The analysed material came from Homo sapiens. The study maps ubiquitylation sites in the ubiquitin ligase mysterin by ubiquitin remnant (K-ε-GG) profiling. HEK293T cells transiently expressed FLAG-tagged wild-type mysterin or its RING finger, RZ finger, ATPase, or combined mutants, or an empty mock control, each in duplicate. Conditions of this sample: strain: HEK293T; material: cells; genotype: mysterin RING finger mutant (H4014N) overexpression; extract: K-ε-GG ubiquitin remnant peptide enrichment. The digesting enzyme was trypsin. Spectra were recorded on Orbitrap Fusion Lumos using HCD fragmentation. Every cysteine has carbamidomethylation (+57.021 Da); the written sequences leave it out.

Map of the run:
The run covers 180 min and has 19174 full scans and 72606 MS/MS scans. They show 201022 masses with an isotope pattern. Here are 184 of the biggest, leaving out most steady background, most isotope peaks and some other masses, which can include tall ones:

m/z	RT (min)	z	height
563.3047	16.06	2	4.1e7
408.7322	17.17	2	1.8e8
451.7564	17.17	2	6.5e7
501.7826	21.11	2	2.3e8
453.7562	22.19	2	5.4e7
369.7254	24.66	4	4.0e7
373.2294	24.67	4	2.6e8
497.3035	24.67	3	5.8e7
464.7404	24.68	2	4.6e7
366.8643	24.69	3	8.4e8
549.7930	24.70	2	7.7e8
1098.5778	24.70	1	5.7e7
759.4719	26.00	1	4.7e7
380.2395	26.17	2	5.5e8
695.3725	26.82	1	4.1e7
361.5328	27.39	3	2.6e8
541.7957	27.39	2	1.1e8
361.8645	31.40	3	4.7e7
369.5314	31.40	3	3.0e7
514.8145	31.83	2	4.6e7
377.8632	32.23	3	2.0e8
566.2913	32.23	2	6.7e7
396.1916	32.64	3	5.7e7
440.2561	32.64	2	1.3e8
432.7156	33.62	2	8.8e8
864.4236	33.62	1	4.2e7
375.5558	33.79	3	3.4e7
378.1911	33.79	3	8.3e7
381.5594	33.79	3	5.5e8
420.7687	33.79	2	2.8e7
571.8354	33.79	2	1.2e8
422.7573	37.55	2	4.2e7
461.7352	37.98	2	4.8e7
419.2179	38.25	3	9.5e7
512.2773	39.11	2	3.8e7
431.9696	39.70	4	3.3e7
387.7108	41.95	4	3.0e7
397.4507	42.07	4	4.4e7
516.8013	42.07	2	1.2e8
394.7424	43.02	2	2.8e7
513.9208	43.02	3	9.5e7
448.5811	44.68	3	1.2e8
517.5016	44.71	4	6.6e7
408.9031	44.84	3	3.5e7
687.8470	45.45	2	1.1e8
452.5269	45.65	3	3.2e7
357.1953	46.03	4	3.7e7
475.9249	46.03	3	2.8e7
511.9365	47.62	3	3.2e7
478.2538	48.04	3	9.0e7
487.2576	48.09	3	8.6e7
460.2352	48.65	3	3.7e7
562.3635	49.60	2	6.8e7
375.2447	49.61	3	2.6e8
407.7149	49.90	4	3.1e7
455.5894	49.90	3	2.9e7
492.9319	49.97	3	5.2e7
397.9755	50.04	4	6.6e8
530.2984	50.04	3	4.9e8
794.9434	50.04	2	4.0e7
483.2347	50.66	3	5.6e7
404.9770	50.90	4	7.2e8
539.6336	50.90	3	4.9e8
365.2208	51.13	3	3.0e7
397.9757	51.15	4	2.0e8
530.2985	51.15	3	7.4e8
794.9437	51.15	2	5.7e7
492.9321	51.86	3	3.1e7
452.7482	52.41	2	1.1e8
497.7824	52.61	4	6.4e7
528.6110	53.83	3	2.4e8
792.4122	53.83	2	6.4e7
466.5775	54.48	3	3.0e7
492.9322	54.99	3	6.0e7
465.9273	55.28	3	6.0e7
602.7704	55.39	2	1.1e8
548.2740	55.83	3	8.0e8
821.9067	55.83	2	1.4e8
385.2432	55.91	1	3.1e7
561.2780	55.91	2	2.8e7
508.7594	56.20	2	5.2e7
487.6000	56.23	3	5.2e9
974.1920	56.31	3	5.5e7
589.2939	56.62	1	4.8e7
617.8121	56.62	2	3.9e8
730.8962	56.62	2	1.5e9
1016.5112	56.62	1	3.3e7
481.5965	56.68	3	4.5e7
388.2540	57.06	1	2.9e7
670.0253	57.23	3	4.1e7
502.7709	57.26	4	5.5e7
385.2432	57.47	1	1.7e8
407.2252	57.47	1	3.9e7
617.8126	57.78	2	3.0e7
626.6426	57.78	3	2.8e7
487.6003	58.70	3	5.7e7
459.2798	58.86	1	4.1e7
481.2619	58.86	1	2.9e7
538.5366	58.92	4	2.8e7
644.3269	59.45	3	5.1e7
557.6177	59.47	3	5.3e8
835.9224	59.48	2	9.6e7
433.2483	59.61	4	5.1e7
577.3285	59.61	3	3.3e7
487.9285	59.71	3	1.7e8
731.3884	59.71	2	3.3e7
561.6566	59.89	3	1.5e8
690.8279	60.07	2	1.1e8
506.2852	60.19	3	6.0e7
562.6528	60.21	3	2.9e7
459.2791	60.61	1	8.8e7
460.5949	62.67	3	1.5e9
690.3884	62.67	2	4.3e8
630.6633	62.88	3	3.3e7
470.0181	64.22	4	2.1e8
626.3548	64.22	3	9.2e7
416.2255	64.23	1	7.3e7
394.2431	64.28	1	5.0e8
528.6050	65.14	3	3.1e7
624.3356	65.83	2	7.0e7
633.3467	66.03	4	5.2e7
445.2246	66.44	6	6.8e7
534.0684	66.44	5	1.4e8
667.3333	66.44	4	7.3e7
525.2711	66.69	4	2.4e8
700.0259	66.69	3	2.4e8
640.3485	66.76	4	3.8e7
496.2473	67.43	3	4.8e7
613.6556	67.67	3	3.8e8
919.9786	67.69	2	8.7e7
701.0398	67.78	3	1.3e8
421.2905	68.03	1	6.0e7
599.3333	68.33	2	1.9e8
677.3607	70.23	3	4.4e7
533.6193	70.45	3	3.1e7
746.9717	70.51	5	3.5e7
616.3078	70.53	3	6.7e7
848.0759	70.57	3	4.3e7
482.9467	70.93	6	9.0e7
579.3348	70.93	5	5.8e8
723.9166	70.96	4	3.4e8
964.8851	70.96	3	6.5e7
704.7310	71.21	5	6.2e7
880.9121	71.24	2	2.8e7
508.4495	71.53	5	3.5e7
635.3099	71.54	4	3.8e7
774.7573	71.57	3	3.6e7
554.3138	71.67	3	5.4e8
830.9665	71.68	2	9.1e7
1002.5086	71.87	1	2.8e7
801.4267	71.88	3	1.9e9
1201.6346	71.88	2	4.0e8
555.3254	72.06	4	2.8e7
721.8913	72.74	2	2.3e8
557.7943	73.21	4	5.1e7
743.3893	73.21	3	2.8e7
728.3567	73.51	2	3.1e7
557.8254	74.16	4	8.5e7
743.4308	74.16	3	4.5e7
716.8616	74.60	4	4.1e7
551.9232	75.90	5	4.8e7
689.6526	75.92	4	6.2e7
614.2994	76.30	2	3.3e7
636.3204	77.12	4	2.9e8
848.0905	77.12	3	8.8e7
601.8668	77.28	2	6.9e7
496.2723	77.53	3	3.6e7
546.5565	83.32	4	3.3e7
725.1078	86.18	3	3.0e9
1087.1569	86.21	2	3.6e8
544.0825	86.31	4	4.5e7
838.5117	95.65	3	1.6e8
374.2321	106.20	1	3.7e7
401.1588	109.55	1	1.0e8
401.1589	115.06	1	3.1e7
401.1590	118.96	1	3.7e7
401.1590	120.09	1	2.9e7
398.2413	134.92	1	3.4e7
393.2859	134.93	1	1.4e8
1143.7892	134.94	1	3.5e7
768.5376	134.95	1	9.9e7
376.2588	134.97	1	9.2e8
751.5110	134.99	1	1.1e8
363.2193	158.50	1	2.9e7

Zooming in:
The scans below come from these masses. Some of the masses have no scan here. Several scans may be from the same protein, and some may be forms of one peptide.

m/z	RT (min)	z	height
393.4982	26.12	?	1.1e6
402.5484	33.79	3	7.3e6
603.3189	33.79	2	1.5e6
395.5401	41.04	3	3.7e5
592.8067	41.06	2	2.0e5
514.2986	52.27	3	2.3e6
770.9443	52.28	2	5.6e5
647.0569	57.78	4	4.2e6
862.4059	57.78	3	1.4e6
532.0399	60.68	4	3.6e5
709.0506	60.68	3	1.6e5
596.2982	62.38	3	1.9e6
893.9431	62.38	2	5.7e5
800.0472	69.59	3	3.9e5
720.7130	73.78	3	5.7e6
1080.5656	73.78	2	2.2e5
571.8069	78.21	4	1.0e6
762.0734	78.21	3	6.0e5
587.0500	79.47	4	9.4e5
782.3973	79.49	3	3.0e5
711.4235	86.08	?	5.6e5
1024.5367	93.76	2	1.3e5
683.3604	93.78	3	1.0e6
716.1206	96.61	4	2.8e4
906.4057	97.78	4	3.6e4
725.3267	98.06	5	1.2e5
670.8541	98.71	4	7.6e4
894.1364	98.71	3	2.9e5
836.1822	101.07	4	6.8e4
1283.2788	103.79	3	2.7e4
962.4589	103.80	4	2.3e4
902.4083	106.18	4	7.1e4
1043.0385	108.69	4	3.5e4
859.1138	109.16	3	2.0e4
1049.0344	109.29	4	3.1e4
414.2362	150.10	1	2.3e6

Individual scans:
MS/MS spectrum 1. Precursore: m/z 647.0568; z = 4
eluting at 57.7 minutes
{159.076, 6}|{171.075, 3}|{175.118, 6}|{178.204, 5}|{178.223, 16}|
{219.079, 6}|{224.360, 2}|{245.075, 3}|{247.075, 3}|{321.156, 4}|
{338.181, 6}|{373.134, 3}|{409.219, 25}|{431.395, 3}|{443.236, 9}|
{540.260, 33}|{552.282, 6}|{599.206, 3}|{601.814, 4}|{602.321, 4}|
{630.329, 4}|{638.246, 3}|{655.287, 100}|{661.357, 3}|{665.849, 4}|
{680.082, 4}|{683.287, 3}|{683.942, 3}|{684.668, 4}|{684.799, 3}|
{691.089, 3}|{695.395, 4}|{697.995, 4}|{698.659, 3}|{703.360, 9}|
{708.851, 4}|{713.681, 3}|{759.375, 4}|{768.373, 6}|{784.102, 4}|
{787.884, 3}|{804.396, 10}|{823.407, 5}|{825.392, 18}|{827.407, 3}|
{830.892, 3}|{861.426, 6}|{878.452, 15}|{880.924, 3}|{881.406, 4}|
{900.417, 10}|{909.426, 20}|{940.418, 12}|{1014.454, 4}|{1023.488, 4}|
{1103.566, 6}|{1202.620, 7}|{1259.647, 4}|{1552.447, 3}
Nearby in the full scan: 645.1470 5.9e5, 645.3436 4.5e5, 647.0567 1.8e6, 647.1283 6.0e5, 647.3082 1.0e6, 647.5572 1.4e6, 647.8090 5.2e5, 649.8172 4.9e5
Match: GTGARPYTGK[GG]VGAEDADGIDMAYR
Estimated probability: 99%
From: Alanine--tRNA ligase, cytoplasmic (AARS1, P49588)
Ions assigned:
175.118	y1
338.181	y2
409.219	y3
540.260	y4
655.287	y5
768.373	y6
825.392	y7
940.418	y8
159.076	b2
443.236	b5
703.360	b7
804.396	b8
861.426	b9
1103.566	b10
552.282	b10^2+
1202.620	b11
601.814	b11^2+
1259.647	b12
630.329	b12^2+
665.849	b13^2+
787.884	b15^2+
823.407	b16^2+
880.924	b17^2+
909.426	b18^2+
1023.488	b20^2+
321.156	y2-17
683.287	y13-18^2+
900.417	b18-18^2+
219.079	int DM-28
245.075	int ED
247.075	int DM
373.134	int GAED
602.321	b11^2+ isotope

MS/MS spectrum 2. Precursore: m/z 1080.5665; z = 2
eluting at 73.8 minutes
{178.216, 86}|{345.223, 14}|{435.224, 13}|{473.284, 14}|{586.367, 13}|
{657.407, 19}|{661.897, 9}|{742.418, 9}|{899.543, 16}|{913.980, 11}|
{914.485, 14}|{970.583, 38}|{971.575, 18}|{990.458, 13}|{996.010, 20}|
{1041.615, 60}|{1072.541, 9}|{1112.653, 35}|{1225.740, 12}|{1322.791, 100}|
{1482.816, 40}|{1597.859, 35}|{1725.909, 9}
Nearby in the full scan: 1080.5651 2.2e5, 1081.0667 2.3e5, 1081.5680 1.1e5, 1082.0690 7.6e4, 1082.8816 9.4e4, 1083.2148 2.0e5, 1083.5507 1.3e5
Match: AVYTQDCPLAAAK[GG]AIQGLR
Estimated probability: 99%
From: Alanine--tRNA ligase, cytoplasmic (AARS1, P49588)
Ions assigned:
345.223	y3
473.284	y4
586.367	y5
657.407	y6
899.543	y7
970.583	y8
1041.615	y9
1112.653	y10
1225.740	y11
1322.791	y12
661.897	y12^2+
1482.816	y13
1597.859	y14
1725.909	y15
913.980	y16^2+
435.224	b4
914.485	y16^2+ isotope

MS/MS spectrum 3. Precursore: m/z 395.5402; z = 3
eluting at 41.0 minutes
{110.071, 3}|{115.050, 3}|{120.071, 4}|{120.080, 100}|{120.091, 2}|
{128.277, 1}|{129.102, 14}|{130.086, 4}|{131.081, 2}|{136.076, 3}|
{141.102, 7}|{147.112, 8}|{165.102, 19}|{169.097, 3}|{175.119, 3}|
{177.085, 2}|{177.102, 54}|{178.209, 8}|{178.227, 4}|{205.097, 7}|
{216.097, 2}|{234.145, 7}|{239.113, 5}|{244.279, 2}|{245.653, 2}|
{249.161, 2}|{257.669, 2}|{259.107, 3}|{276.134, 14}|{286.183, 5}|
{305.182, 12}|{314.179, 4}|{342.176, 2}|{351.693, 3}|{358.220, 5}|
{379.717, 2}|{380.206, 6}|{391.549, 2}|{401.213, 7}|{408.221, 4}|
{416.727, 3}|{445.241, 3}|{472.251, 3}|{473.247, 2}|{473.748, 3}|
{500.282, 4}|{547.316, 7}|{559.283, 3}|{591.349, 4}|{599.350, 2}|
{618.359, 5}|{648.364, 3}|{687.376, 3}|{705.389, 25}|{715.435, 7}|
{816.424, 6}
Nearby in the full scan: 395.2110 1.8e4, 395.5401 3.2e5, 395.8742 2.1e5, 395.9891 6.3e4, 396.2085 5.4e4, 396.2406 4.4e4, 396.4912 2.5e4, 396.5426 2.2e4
Match: GFFQSAK[GG]ASK
Estimated probability: 99%
From: Mediator of RNA polymerase II transcription subunit 20 (MED20, Q9H944)
Ions assigned:
147.112	y1
234.145	y2
305.182	y3
547.316	y4
618.359	y5
705.389	y6
205.097	b2
129.102	y1-18
130.086	y1-17
687.376	y6-18
816.424	y7-17
408.221	y7-18^2+
177.102	a2
216.097	int QS
276.134	int FQ
401.213	int SAK[GG]
472.251	int SAK[GG]A
120.080	immonium F

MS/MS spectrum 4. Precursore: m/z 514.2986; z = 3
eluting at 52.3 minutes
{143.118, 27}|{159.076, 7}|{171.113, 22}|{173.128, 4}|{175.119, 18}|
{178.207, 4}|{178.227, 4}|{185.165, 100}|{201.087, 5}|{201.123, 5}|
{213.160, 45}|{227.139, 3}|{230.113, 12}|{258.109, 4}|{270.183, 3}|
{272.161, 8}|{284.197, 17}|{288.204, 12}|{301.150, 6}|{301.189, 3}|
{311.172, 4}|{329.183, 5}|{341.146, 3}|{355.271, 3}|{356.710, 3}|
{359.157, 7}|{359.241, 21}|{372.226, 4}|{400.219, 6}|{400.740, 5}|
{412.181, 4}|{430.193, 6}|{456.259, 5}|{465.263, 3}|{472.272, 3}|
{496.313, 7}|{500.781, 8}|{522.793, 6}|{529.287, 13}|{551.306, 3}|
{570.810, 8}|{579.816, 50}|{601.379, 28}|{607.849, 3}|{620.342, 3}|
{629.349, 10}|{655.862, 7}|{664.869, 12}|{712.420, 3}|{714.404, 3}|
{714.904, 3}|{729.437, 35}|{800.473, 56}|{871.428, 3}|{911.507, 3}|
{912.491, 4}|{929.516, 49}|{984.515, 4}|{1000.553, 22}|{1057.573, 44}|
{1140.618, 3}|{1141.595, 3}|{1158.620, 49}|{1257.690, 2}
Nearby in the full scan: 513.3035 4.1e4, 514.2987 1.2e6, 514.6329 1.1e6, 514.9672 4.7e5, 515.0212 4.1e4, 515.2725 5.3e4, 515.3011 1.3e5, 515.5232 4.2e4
Match: IVAVTGAEAQK[GG]ALR
Estimated probability: 99%
From: Alanine--tRNA ligase, cytoplasmic (AARS1, P49588)
Ions assigned:
175.119	y1
288.204	y2
359.241	y3
601.379	y4
301.189	y4^2+
729.437	y5
800.473	y6
400.740	y6^2+
929.516	y7
465.263	y7^2+
1000.553	y8
500.781	y8^2+
1057.573	y9
529.287	y9^2+
1158.620	y10
579.816	y10^2+
1257.690	y11
629.349	y11^2+
664.869	y12^2+
714.404	y13^2+
213.160	b2
284.197	b3
356.710	y5-17^2+
911.507	y7-18
912.491	y7-17
456.259	y7-18^2+
1140.618	y10-18
1141.595	y10-17
570.810	y10-18^2+
620.342	y11-18^2+
655.862	y12-18^2+
185.165	a2
143.118	int VA-28
159.076	int TG
171.113	int VA
173.128	int VT-28
201.087	int AE
201.123	int VT
230.113	int TGA
258.109	int GAE
270.183	int VAV
272.161	int AVT
329.183	int AVTG
359.157	int TGAE
714.904	y13^2+ isotope

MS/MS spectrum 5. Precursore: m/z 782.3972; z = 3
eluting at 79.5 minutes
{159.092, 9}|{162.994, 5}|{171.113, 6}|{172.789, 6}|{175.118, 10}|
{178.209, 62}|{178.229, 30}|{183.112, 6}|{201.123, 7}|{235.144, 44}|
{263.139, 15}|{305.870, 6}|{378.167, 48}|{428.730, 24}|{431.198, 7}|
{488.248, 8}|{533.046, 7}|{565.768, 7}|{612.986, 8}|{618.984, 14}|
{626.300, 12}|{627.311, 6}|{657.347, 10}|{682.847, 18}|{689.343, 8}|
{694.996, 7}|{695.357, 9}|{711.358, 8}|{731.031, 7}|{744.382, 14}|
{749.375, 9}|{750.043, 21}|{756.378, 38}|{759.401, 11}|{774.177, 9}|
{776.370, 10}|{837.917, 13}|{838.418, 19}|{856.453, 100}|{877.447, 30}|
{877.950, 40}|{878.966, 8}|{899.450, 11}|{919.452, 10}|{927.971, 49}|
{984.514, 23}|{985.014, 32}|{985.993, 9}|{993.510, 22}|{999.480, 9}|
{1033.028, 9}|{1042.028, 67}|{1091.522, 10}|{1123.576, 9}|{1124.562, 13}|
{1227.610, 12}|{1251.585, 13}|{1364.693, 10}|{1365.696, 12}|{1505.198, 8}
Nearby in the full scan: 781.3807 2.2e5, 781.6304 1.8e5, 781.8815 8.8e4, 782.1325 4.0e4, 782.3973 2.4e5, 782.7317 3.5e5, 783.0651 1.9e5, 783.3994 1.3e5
Match: VYDLTK[GG]FLEEHPGGEEVLR
Estimated probability: 99%
From: Cytochrome b5 (CYB5A, P00167)
Ions assigned:
175.118	y1
759.401	y7
856.453	y8
428.730	y8^2+
993.510	y9
1251.585	y11
626.300	y11^2+
1364.693	y12
682.847	y12^2+
756.378	y13^2+
877.447	y14^2+
927.971	y15^2+
984.514	y16^2+
1042.028	y17^2+
749.375	y18^3+
263.139	b2
378.167	b3
488.248	y9-18^2+
919.452	y15-17^2+
1033.028	y17-18^2+
235.144	a2
877.950	y14^2+ isotope
985.014	y16^2+ isotope
1365.696	y12 isotope

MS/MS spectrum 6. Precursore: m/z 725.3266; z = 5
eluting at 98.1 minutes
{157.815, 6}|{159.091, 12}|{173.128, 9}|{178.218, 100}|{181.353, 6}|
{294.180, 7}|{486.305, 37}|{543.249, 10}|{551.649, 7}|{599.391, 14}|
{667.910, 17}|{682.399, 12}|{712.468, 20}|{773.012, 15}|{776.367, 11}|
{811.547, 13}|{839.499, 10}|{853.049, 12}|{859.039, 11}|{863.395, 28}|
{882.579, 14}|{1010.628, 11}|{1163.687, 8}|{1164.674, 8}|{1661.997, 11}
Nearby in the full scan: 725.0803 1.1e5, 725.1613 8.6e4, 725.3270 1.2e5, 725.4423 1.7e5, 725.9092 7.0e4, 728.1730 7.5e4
Match: HNDLDDVGKDVYHHTFFEM[Oxidation]LGSWSFGDYFK
Estimated probability: 60%
Could also be: none of these 40%
From: Alanine--tRNA ligase, cytoplasmic (AARS1, P49588), if the peptide is right
Ions assigned:
294.180	y2
776.367	y6
863.395	y7
773.012	b19^3+
159.091	immonium W

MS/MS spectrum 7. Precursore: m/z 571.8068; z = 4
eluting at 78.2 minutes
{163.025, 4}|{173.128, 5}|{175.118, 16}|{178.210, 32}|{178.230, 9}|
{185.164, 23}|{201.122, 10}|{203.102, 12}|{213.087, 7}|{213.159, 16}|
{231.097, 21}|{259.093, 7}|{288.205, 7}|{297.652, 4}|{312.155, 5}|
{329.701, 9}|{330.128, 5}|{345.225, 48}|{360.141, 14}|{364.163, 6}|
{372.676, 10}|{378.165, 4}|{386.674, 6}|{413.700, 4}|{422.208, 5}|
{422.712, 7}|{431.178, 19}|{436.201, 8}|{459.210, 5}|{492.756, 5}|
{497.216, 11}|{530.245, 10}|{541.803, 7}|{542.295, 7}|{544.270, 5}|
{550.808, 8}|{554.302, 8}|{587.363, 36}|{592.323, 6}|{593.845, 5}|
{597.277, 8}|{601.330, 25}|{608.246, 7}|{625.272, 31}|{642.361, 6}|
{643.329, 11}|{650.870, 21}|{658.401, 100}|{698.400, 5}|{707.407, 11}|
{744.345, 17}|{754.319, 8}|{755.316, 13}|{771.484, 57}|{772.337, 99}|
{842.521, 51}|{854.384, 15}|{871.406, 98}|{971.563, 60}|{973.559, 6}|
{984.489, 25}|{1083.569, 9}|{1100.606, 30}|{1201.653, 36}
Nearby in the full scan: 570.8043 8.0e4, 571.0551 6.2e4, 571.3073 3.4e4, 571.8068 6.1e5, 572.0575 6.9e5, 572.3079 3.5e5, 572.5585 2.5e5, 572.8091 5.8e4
Match: NSSHAGAFVIVTEEAIAK[GG]GIR
Estimated probability: 99%
From: Alanine--tRNA ligase, cytoplasmic (AARS1, P49588)
Ions assigned:
175.118	y1
288.205	y2
345.225	y3
587.363	y4
658.401	y5
329.701	y5^2+
771.484	y6
842.521	y7
971.563	y8
1100.606	y9
550.808	y9^2+
1201.653	y10
601.330	y10^2+
650.870	y11^2+
707.407	y12^2+
497.216	b5
625.272	b7
772.337	b8
386.674	b8^2+
871.406	b9
984.489	b10
1083.569	b11
541.803	y9-18^2+
542.295	y9-17^2+
592.323	y10-18^2+
698.400	y12-18^2+
608.246	b7-17
754.319	b8-18
755.316	b8-17
854.384	b9-17
597.277	a7
744.345	a8
173.128	int VT-28
185.164	int VI-28
201.122	int VT
203.102	int TE-28
213.087	int TE-18
213.159	int VI
231.097	int TE
259.093	int EE
330.128	int EEA
360.141	int TEE
431.178	int TEEA
459.210	int VTEE

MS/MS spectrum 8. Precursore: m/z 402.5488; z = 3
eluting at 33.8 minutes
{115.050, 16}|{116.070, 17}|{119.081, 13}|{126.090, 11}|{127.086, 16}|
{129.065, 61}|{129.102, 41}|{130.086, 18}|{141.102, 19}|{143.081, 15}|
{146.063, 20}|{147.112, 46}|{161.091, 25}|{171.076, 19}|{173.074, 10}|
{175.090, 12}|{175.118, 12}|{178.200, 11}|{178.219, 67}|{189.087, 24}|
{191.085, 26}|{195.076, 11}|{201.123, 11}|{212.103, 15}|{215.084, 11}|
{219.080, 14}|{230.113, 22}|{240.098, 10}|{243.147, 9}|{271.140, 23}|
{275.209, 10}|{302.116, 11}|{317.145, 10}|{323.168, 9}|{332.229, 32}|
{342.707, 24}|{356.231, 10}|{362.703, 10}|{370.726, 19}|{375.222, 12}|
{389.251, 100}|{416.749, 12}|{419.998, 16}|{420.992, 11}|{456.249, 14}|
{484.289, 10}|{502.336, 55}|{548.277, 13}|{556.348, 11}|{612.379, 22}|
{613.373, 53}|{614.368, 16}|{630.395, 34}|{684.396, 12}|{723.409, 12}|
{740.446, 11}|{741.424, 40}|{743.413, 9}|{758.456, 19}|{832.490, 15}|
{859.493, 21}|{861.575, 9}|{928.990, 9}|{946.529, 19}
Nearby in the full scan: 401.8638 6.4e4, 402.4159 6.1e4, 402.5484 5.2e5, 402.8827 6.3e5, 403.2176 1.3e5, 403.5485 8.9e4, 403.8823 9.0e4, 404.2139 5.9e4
Match: GAMSTQQIK[GG]K
Estimated probability: 99%
From: Alanine--tRNA ligase, cytoplasmic (AARS1, P49588)
Ions assigned:
147.112	y1
389.251	y2
502.336	y3
630.395	y4
758.456	y5
859.493	y6
946.529	y7
129.065	b2
129.102	y1-18
130.086	y1-17
612.379	y4-18
613.373	y4-17
741.424	y5-17
317.145	int STQ
484.289	int QIK[GG]

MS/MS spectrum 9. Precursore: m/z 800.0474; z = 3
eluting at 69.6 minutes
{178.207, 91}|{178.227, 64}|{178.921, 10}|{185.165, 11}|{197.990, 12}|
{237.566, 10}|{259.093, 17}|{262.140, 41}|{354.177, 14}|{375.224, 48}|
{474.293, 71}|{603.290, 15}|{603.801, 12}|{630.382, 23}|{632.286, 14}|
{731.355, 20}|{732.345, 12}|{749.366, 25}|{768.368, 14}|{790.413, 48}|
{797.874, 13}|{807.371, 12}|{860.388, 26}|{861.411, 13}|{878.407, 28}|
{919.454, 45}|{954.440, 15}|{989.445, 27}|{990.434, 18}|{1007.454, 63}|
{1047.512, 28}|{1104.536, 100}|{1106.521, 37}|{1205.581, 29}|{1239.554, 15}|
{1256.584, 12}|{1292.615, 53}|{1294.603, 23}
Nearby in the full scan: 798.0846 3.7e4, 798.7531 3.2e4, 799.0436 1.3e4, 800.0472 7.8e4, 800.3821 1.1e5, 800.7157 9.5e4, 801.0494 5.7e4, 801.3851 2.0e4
Match: EK[GG]MFVEEVSTGQECGVVLDK
Estimated probability: 99%
From: Alanine--tRNA ligase, cytoplasmic (AARS1, P49588)
Ions assigned:
262.140	y2
375.224	y3
474.293	y4
630.382	y6
790.413	y7
919.454	y8
1047.512	y9
1104.536	y10
1205.581	y11
603.290	y11^2+
1292.615	y12
749.366	b5
878.407	b6
1007.454	b7
1106.521	b8
1294.603	b10
354.177	b2-18
632.286	b4-18
731.355	b5-18
732.345	b5-17
989.445	b7-18
259.093	int EE

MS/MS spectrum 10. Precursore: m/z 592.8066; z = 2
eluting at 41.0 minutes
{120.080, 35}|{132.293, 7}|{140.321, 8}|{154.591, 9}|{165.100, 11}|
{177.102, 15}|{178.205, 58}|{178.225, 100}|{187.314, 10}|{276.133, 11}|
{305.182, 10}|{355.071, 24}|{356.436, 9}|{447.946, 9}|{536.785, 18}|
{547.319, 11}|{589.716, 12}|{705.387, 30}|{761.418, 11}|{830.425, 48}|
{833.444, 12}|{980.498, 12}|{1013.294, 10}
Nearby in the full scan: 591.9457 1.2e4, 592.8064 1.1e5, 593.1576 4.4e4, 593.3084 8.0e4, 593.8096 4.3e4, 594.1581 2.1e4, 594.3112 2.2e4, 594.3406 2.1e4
The same neutral mass as scan 3, at another charge and at about the same time. Recurring here: scan 3's y3, y4 and y6.
Match: GFFQSAK[GG]ASK
Estimated probability: 98%
From: Mediator of RNA polymerase II transcription subunit 20 (MED20, Q9H944)
Ions assigned:
305.182	y3
547.319	y4
705.387	y6
833.444	y7
980.498	y8
177.102	a2
120.080	immonium F

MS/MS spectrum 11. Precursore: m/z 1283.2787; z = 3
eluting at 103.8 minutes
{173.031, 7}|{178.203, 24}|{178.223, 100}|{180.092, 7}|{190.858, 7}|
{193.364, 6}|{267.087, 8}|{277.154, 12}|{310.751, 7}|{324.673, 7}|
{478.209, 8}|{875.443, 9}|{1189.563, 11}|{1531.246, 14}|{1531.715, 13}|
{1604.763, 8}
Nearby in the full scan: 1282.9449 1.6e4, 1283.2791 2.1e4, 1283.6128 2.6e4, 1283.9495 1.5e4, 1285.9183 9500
Match: LYVTYFGGDEAAGLEADLECK[GG]QIWQNLGLDDTK at M+1
Estimated probability: 55%
Could also be: none of these 45%
From: Alanine--tRNA ligase, cytoplasmic (AARS1, P49588), if the peptide is right
Ions assigned:
478.209	y4
875.443	y8
1189.563	y10
277.154	b2

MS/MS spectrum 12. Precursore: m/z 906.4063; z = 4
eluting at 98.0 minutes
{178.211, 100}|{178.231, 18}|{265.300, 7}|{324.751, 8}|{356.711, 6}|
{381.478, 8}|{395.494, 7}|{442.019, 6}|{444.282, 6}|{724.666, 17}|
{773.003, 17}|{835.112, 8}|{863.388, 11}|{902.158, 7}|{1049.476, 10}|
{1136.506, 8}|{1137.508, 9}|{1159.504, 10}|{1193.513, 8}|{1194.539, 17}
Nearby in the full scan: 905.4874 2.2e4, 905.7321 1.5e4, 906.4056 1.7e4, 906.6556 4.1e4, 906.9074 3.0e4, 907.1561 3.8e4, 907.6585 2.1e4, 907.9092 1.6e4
Match: HNDLDDVGKDVYHHTFFEM[Oxidation]LGSWSFGDYFK
Estimated probability: 60%
Could also be: none of these 40%
From: Alanine--tRNA ligase, cytoplasmic (AARS1, P49588), if the peptide is right
Ions assigned:
863.388	y7
1049.476	y8
1136.506	y9
1193.513	y10
773.003	b19^3+
1159.504	b29^3+
902.158	precursor-17^4+
1137.508	y9 isotope

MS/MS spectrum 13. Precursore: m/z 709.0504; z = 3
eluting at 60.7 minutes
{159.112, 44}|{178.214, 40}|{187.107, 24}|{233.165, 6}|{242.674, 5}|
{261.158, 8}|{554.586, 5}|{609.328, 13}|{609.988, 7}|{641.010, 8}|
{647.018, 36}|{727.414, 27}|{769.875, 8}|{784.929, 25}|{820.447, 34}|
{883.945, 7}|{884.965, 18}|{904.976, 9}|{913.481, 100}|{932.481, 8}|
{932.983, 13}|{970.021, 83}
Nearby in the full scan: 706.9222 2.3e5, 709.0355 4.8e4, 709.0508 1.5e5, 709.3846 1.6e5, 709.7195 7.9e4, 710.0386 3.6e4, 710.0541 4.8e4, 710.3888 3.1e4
Match: SVLGEADQK[GG]GSLVAPDRLR
Estimated probability: 90%
From: Alanine--tRNA ligase, cytoplasmic (AARS1, P49588)
Ions assigned:
727.414	y6
784.929	y13^2+
820.447	y14^2+
884.965	y15^2+
913.481	y16^2+
970.021	y17^2+
647.018	y17^3+
187.107	b2
159.112	a2

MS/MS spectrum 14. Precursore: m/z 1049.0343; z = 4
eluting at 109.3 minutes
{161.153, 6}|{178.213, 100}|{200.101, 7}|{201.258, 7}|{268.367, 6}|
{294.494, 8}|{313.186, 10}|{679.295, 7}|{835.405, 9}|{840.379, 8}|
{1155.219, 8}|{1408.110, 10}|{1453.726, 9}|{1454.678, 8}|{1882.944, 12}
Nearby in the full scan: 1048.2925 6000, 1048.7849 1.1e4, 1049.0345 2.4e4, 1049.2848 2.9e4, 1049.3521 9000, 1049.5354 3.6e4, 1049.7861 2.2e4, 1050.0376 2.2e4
Match: QALPTEAAILTLAPHSSYFDAIPVTMTMSSIVMK[GG]AESR at M+1
Estimated probability: 60%
Could also be: none of these 40%
From: Lysophosphatidylcholine acyltransferase 1 (LPCAT1, Q8NF37), if the peptide is right
Ions assigned:
835.405	y6
1453.726	y12
200.101	b2
313.186	b3
1882.944	y34-18^2+

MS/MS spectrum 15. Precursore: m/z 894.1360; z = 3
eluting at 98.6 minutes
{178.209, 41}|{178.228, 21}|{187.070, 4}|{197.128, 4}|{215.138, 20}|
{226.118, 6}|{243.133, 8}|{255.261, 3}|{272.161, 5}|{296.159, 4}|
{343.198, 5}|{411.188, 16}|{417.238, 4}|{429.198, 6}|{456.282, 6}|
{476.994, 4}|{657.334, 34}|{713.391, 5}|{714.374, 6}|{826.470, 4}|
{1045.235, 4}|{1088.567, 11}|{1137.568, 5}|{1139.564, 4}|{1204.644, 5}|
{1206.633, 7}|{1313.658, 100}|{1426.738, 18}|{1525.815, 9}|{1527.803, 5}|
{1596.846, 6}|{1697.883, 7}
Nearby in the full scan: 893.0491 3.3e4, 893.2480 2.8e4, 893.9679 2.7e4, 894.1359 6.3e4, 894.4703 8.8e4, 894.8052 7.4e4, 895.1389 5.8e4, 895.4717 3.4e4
Match: EIADLGEALATAVIPQWQK[GG]DELR
Estimated probability: 90%
From: Alanine--tRNA ligase, cytoplasmic (AARS1, P49588)
Ions assigned:
417.238	y3
1313.658	y9
657.334	y9^2+
1426.738	y10
1525.815	y11
1596.846	y12
1697.883	y13
243.133	b2
429.198	b4
296.159	b3-18
411.188	b4-18
1137.568	b12-18
215.138	a2
187.070	int AD
226.118	int PQ
272.161	int TAV
343.198	int ATAV

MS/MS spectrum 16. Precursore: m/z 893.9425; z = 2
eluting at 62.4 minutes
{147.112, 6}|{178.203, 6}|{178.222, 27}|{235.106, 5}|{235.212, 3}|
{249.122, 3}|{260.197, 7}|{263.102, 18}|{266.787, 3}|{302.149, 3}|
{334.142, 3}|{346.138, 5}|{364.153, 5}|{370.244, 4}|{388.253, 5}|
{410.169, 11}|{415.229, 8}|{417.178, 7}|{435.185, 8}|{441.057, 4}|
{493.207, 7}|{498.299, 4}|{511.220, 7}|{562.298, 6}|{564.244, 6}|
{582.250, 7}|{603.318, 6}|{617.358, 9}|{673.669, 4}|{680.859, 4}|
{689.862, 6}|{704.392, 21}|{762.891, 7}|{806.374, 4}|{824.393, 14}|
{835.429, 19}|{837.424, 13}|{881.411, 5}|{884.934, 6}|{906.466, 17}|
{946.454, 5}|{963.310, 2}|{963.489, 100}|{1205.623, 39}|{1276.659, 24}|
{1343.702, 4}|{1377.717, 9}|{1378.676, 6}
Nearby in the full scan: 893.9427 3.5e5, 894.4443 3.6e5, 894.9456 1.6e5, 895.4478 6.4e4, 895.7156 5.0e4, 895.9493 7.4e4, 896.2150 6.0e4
Match: FDFTAK[GG]GAMSTQQIK
Estimated probability: 99%
From: Alanine--tRNA ligase, cytoplasmic (AARS1, P49588)
Ions assigned:
147.112	y1
260.197	y2
388.253	y3
617.358	y5
704.392	y6
835.429	y7
906.466	y8
963.489	y9
1205.623	y10
603.318	y10^2+
1276.659	y11
1377.717	y12
762.891	y13^2+
263.102	b2
410.169	b3
511.220	b4
582.250	b5
824.393	b6
881.411	b7
370.244	y3-18
498.299	y4-18
946.454	y9-17
493.207	b4-18
564.244	b5-18
806.374	b6-18
235.106	a2
884.934	precursor-18^2+
249.122	int FT
415.229	int TAK[GG]
435.185	int DFTA
562.298	int FTAK[GG]

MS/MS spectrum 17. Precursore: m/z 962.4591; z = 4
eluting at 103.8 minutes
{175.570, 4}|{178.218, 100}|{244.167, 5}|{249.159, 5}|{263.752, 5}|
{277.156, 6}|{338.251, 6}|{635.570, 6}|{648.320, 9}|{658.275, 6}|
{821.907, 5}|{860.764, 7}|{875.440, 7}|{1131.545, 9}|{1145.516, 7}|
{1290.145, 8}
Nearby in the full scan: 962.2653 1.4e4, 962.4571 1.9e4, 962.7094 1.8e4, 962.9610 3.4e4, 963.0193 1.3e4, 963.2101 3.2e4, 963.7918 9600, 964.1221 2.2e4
Match: LYVTYFGGDEAAGLEADLECK[GG]QIWQNLGLDDTK
Estimated probability: 60%
Could also be: none of these 40%
From: Alanine--tRNA ligase, cytoplasmic (AARS1, P49588), if the peptide is right
Ions assigned:
648.320	y6
875.440	y8
277.156	b2
1145.516	b10
249.159	a2

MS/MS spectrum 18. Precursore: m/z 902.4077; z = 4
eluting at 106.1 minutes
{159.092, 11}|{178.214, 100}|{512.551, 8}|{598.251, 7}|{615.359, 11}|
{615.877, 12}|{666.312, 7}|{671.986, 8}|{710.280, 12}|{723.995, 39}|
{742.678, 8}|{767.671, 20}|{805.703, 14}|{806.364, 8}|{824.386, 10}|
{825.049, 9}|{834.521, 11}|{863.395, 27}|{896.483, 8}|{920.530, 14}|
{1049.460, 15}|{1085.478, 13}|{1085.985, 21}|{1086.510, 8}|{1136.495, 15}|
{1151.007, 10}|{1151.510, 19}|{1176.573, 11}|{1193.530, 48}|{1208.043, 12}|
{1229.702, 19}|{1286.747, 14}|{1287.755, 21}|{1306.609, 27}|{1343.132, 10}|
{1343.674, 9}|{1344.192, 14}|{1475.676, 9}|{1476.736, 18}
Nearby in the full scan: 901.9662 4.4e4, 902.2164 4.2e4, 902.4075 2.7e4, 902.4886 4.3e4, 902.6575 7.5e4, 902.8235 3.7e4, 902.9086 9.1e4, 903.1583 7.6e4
Match: HNDLDDVGKDVYHHTFFEMLGSWSFGDYFK
Estimated probability: 60%
Could also be: none of these 40%
From: Alanine--tRNA ligase, cytoplasmic (AARS1, P49588), if the peptide is right
Ions assigned:
863.395	y7
1049.460	y8
1136.495	y9
1193.530	y10
1306.609	y11
710.280	b6
1085.478	b18^2+
723.995	b18^3+
1151.007	b19^2+
767.671	b19^3+
824.386	b21^3+
159.092	immonium W
1085.985	b18^2+ isotope
1151.510	b19^2+ isotope

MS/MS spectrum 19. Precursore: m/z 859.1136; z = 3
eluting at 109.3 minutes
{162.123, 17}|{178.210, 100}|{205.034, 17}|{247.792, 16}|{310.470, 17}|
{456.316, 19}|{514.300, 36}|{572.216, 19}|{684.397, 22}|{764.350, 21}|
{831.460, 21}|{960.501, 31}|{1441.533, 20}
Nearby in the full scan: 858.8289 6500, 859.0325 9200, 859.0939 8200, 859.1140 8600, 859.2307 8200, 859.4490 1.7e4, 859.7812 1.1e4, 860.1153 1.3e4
Match: ELACK[GG]MALELLTQEFGIPIER
Estimated probability: 60%
Could also be: none of these 40%
From: Alanine--tRNA ligase, cytoplasmic (AARS1, P49588), if the peptide is right
Ions assigned:
514.300	y4
684.397	y6
831.460	y7
960.501	y8

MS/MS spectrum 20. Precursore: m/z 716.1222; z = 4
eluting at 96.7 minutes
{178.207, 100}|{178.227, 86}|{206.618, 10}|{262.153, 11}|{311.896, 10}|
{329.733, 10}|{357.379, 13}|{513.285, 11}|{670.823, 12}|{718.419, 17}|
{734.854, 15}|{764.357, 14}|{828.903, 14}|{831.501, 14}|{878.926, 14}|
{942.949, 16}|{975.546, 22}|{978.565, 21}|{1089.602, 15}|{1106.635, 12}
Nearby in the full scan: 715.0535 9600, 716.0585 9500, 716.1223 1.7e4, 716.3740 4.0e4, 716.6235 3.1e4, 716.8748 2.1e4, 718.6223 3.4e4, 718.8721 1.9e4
Match: KDPDMVKDIINEEEVQFLK[GG]TLSR
Estimated probability: 90%
From: Alanine--tRNA ligase, cytoplasmic (AARS1, P49588)
Ions assigned:
262.153	y2
718.419	y5
831.501	y6
978.565	y7
1106.635	y8
764.357	b13^2+
828.903	b14^2+
1089.602	y8-17

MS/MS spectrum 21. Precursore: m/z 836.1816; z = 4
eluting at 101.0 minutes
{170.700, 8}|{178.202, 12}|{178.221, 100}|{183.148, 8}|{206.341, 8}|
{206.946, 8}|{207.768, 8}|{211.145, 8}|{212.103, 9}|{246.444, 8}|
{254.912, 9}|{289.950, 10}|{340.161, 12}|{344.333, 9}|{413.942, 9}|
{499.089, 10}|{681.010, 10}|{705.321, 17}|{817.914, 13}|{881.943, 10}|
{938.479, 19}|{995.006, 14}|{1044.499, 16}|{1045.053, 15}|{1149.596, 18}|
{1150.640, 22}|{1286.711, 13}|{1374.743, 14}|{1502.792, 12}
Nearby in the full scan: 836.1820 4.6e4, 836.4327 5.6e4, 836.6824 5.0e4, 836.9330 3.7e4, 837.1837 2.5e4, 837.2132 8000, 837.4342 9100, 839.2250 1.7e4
Match: QFIDSNPNQPLVILEMESGASAK[GG]ALNEALK
Estimated probability: 40%
Could also be: QFIDSNPNQPLVILEMESGASAKALNEALK[GG] 20%; none of these 40%
Localization is not certain.
From: Alanine--tRNA ligase, cytoplasmic (AARS1, P49588), if the peptide is right
Ions assigned (best match):
1286.711	y12
1502.792	y14
881.943	y16^2+
938.479	y17^2+
995.006	y18^2+
705.321	b6

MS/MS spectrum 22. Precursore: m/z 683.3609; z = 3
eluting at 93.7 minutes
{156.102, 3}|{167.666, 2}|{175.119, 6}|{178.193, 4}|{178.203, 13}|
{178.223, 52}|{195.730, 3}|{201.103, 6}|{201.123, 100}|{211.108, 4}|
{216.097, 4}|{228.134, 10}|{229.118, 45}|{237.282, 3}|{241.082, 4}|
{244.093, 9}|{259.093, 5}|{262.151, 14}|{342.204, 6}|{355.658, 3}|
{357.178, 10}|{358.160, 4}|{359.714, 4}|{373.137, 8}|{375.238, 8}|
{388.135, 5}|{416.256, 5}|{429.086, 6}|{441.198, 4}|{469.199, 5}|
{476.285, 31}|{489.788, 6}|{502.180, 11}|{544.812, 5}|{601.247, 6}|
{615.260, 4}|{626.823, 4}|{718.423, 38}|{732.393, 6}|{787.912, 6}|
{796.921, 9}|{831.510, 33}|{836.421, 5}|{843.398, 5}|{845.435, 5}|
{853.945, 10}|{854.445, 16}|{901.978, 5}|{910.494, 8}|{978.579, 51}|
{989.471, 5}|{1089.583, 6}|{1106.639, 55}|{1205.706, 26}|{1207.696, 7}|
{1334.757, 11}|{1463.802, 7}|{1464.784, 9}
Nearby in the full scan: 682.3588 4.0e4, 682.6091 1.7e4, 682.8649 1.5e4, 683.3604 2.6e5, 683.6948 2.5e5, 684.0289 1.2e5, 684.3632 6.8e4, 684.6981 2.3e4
Compared with scan 20, the neutral mass is about 813.40 Da lighter. The peaks in common include that scan's y2, y5, y6, y7 and y8.
Match: DIINEEEVQFLK[GG]TLSR
Estimated probability: 99%
From: Alanine--tRNA ligase, cytoplasmic (AARS1, P49588)
Ions assigned:
175.119	y1
262.151	y2
375.238	y3
476.285	y4
718.423	y5
359.714	y5^2+
831.510	y6
416.256	y6^2+
978.579	y7
489.788	y7^2+
1106.639	y8
1205.706	y9
1334.757	y10
1463.802	y11
732.393	y11^2+
796.921	y12^2+
853.945	y13^2+
910.494	y14^2+
229.118	b2
342.204	b3
544.812	y8-18^2+
787.912	y12-18^2+
845.435	y13-17^2+
901.978	y14-17^2+
211.108	b2-18
201.123	a2
228.134	int IN
241.082	int EE-18
244.093	int NE
259.093	int EE
357.178	int INE
358.160	int EEV
373.137	int NEE
388.135	int EEE
502.180	int NEEE
854.445	y13^2+ isotope

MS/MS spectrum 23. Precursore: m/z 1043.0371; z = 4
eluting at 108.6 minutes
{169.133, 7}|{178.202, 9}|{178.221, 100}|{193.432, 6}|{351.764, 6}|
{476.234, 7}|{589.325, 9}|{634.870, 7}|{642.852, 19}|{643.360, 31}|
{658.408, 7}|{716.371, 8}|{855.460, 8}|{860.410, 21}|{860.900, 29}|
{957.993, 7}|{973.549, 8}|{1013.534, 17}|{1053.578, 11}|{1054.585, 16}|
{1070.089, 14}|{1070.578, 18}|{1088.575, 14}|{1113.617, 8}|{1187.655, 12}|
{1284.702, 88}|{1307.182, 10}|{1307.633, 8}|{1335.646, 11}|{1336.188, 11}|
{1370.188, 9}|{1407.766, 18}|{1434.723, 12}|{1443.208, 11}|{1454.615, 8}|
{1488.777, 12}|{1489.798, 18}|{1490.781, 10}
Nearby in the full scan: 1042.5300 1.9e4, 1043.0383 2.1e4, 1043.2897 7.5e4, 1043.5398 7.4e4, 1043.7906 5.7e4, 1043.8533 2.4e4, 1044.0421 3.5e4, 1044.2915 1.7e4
Match: K[GG]IQSLGDSKTIPGDTAWLLYDTYGFPVDLTGLIAEEK
Estimated probability: 45%
Could also be: KIQSLGDSK[GG]TIPGDTAWLLYDTYGFPVDLTGLIAEEK 40%
Localization is not certain.
From: Alanine--tRNA ligase, cytoplasmic (AARS1, P49588)
Ions assigned (best match):
476.234	y4
589.325	y5
973.549	y9
1088.575	y10
1187.655	y11
1284.702	y12
642.852	y12^2+
1488.777	y14
643.360	b11^2+
1013.534	b18^2+
1070.089	b19^2+
1443.208	b25^2+
1070.578	y10-18
1053.578	b9-18
1434.723	b25-17^2+

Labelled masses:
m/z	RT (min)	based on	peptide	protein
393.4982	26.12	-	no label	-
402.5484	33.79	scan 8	GAMSTQQIK[GG]K	AARS1
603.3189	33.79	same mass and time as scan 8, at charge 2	GAMSTQQIK[GG]K	AARS1
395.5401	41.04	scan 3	GFFQSAK[GG]ASK	MED20
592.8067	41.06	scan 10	GFFQSAK[GG]ASK	MED20
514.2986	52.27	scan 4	IVAVTGAEAQK[GG]ALR	AARS1
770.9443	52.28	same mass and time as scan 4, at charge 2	IVAVTGAEAQK[GG]ALR	AARS1
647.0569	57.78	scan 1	GTGARPYTGK[GG]VGAEDADGIDMAYR	AARS1
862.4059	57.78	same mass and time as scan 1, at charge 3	GTGARPYTGK[GG]VGAEDADGIDMAYR	AARS1
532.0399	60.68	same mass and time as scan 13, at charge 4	SVLGEADQK[GG]GSLVAPDRLR	AARS1
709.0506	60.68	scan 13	SVLGEADQK[GG]GSLVAPDRLR	AARS1
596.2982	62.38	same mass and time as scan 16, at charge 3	FDFTAK[GG]GAMSTQQIK	AARS1
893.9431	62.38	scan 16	FDFTAK[GG]GAMSTQQIK	AARS1
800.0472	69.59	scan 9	EK[GG]MFVEEVSTGQECGVVLDK	AARS1
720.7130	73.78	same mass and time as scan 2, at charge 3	AVYTQDCPLAAAK[GG]AIQGLR	AARS1
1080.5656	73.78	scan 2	AVYTQDCPLAAAK[GG]AIQGLR	AARS1
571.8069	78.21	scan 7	NSSHAGAFVIVTEEAIAK[GG]GIR	AARS1
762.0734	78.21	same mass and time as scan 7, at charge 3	NSSHAGAFVIVTEEAIAK[GG]GIR	AARS1
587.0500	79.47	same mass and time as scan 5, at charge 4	VYDLTK[GG]FLEEHPGGEEVLR	CYB5A
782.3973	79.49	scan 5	VYDLTK[GG]FLEEHPGGEEVLR	CYB5A
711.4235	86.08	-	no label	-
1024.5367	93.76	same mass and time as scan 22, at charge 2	DIINEEEVQFLK[GG]TLSR	AARS1
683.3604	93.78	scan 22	DIINEEEVQFLK[GG]TLSR	AARS1
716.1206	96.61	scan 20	KDPDMVKDIINEEEVQFLK[GG]TLSR	AARS1
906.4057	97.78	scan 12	HNDLDDVGKDVYHHTFFEM[Oxidation]LGSWSFGDYFK (uncertain)	AARS1, if the peptide is right
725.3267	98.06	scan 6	HNDLDDVGKDVYHHTFFEM[Oxidation]LGSWSFGDYFK (uncertain)	AARS1, if the peptide is right
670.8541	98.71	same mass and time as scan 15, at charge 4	EIADLGEALATAVIPQWQK[GG]DELR	AARS1
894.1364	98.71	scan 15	EIADLGEALATAVIPQWQK[GG]DELR	AARS1
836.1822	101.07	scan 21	QFIDSNPNQPLVILEMESGASAK[GG]ALNEALK (only a guess)	AARS1, if the peptide is right
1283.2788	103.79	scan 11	LYVTYFGGDEAAGLEADLECK[GG]QIWQNLGLDDTK at M+1 (uncertain)	AARS1, if the peptide is right
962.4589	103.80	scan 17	LYVTYFGGDEAAGLEADLECK[GG]QIWQNLGLDDTK (uncertain)	AARS1, if the peptide is right
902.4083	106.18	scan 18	HNDLDDVGKDVYHHTFFEMLGSWSFGDYFK (uncertain)	AARS1, if the peptide is right
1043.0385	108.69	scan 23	K[GG]IQSLGDSKTIPGDTAWLLYDTYGFPVDLTGLIAEEK (site uncertain)	AARS1
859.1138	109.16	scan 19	ELACK[GG]MALELLTQEFGIPIER (uncertain)	AARS1, if the peptide is right
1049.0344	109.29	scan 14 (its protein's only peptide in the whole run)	QALPTEAAILTLAPHSSYFDAIPVTMTMSSIVMK[GG]AESR at M+1 (uncertain)	LPCAT1, if the peptide is right (rests on one peptide)
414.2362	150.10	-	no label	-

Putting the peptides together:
- Scans 1, 2, 4, 7, 8, 9, 13, 15, 16, 20, 22 and 23: 12 peptides of Alanine--tRNA ligase, cytoplasmic (AARS1, P49588). These scans cover residues 273-296, 366-388, 396-432, 512-531, 617-651, 665-683, 730-750, 752-765 and 794-816 of its 968 residues. Scans 6, 11, 12, 17, 18, 19 and 21 may belong here too.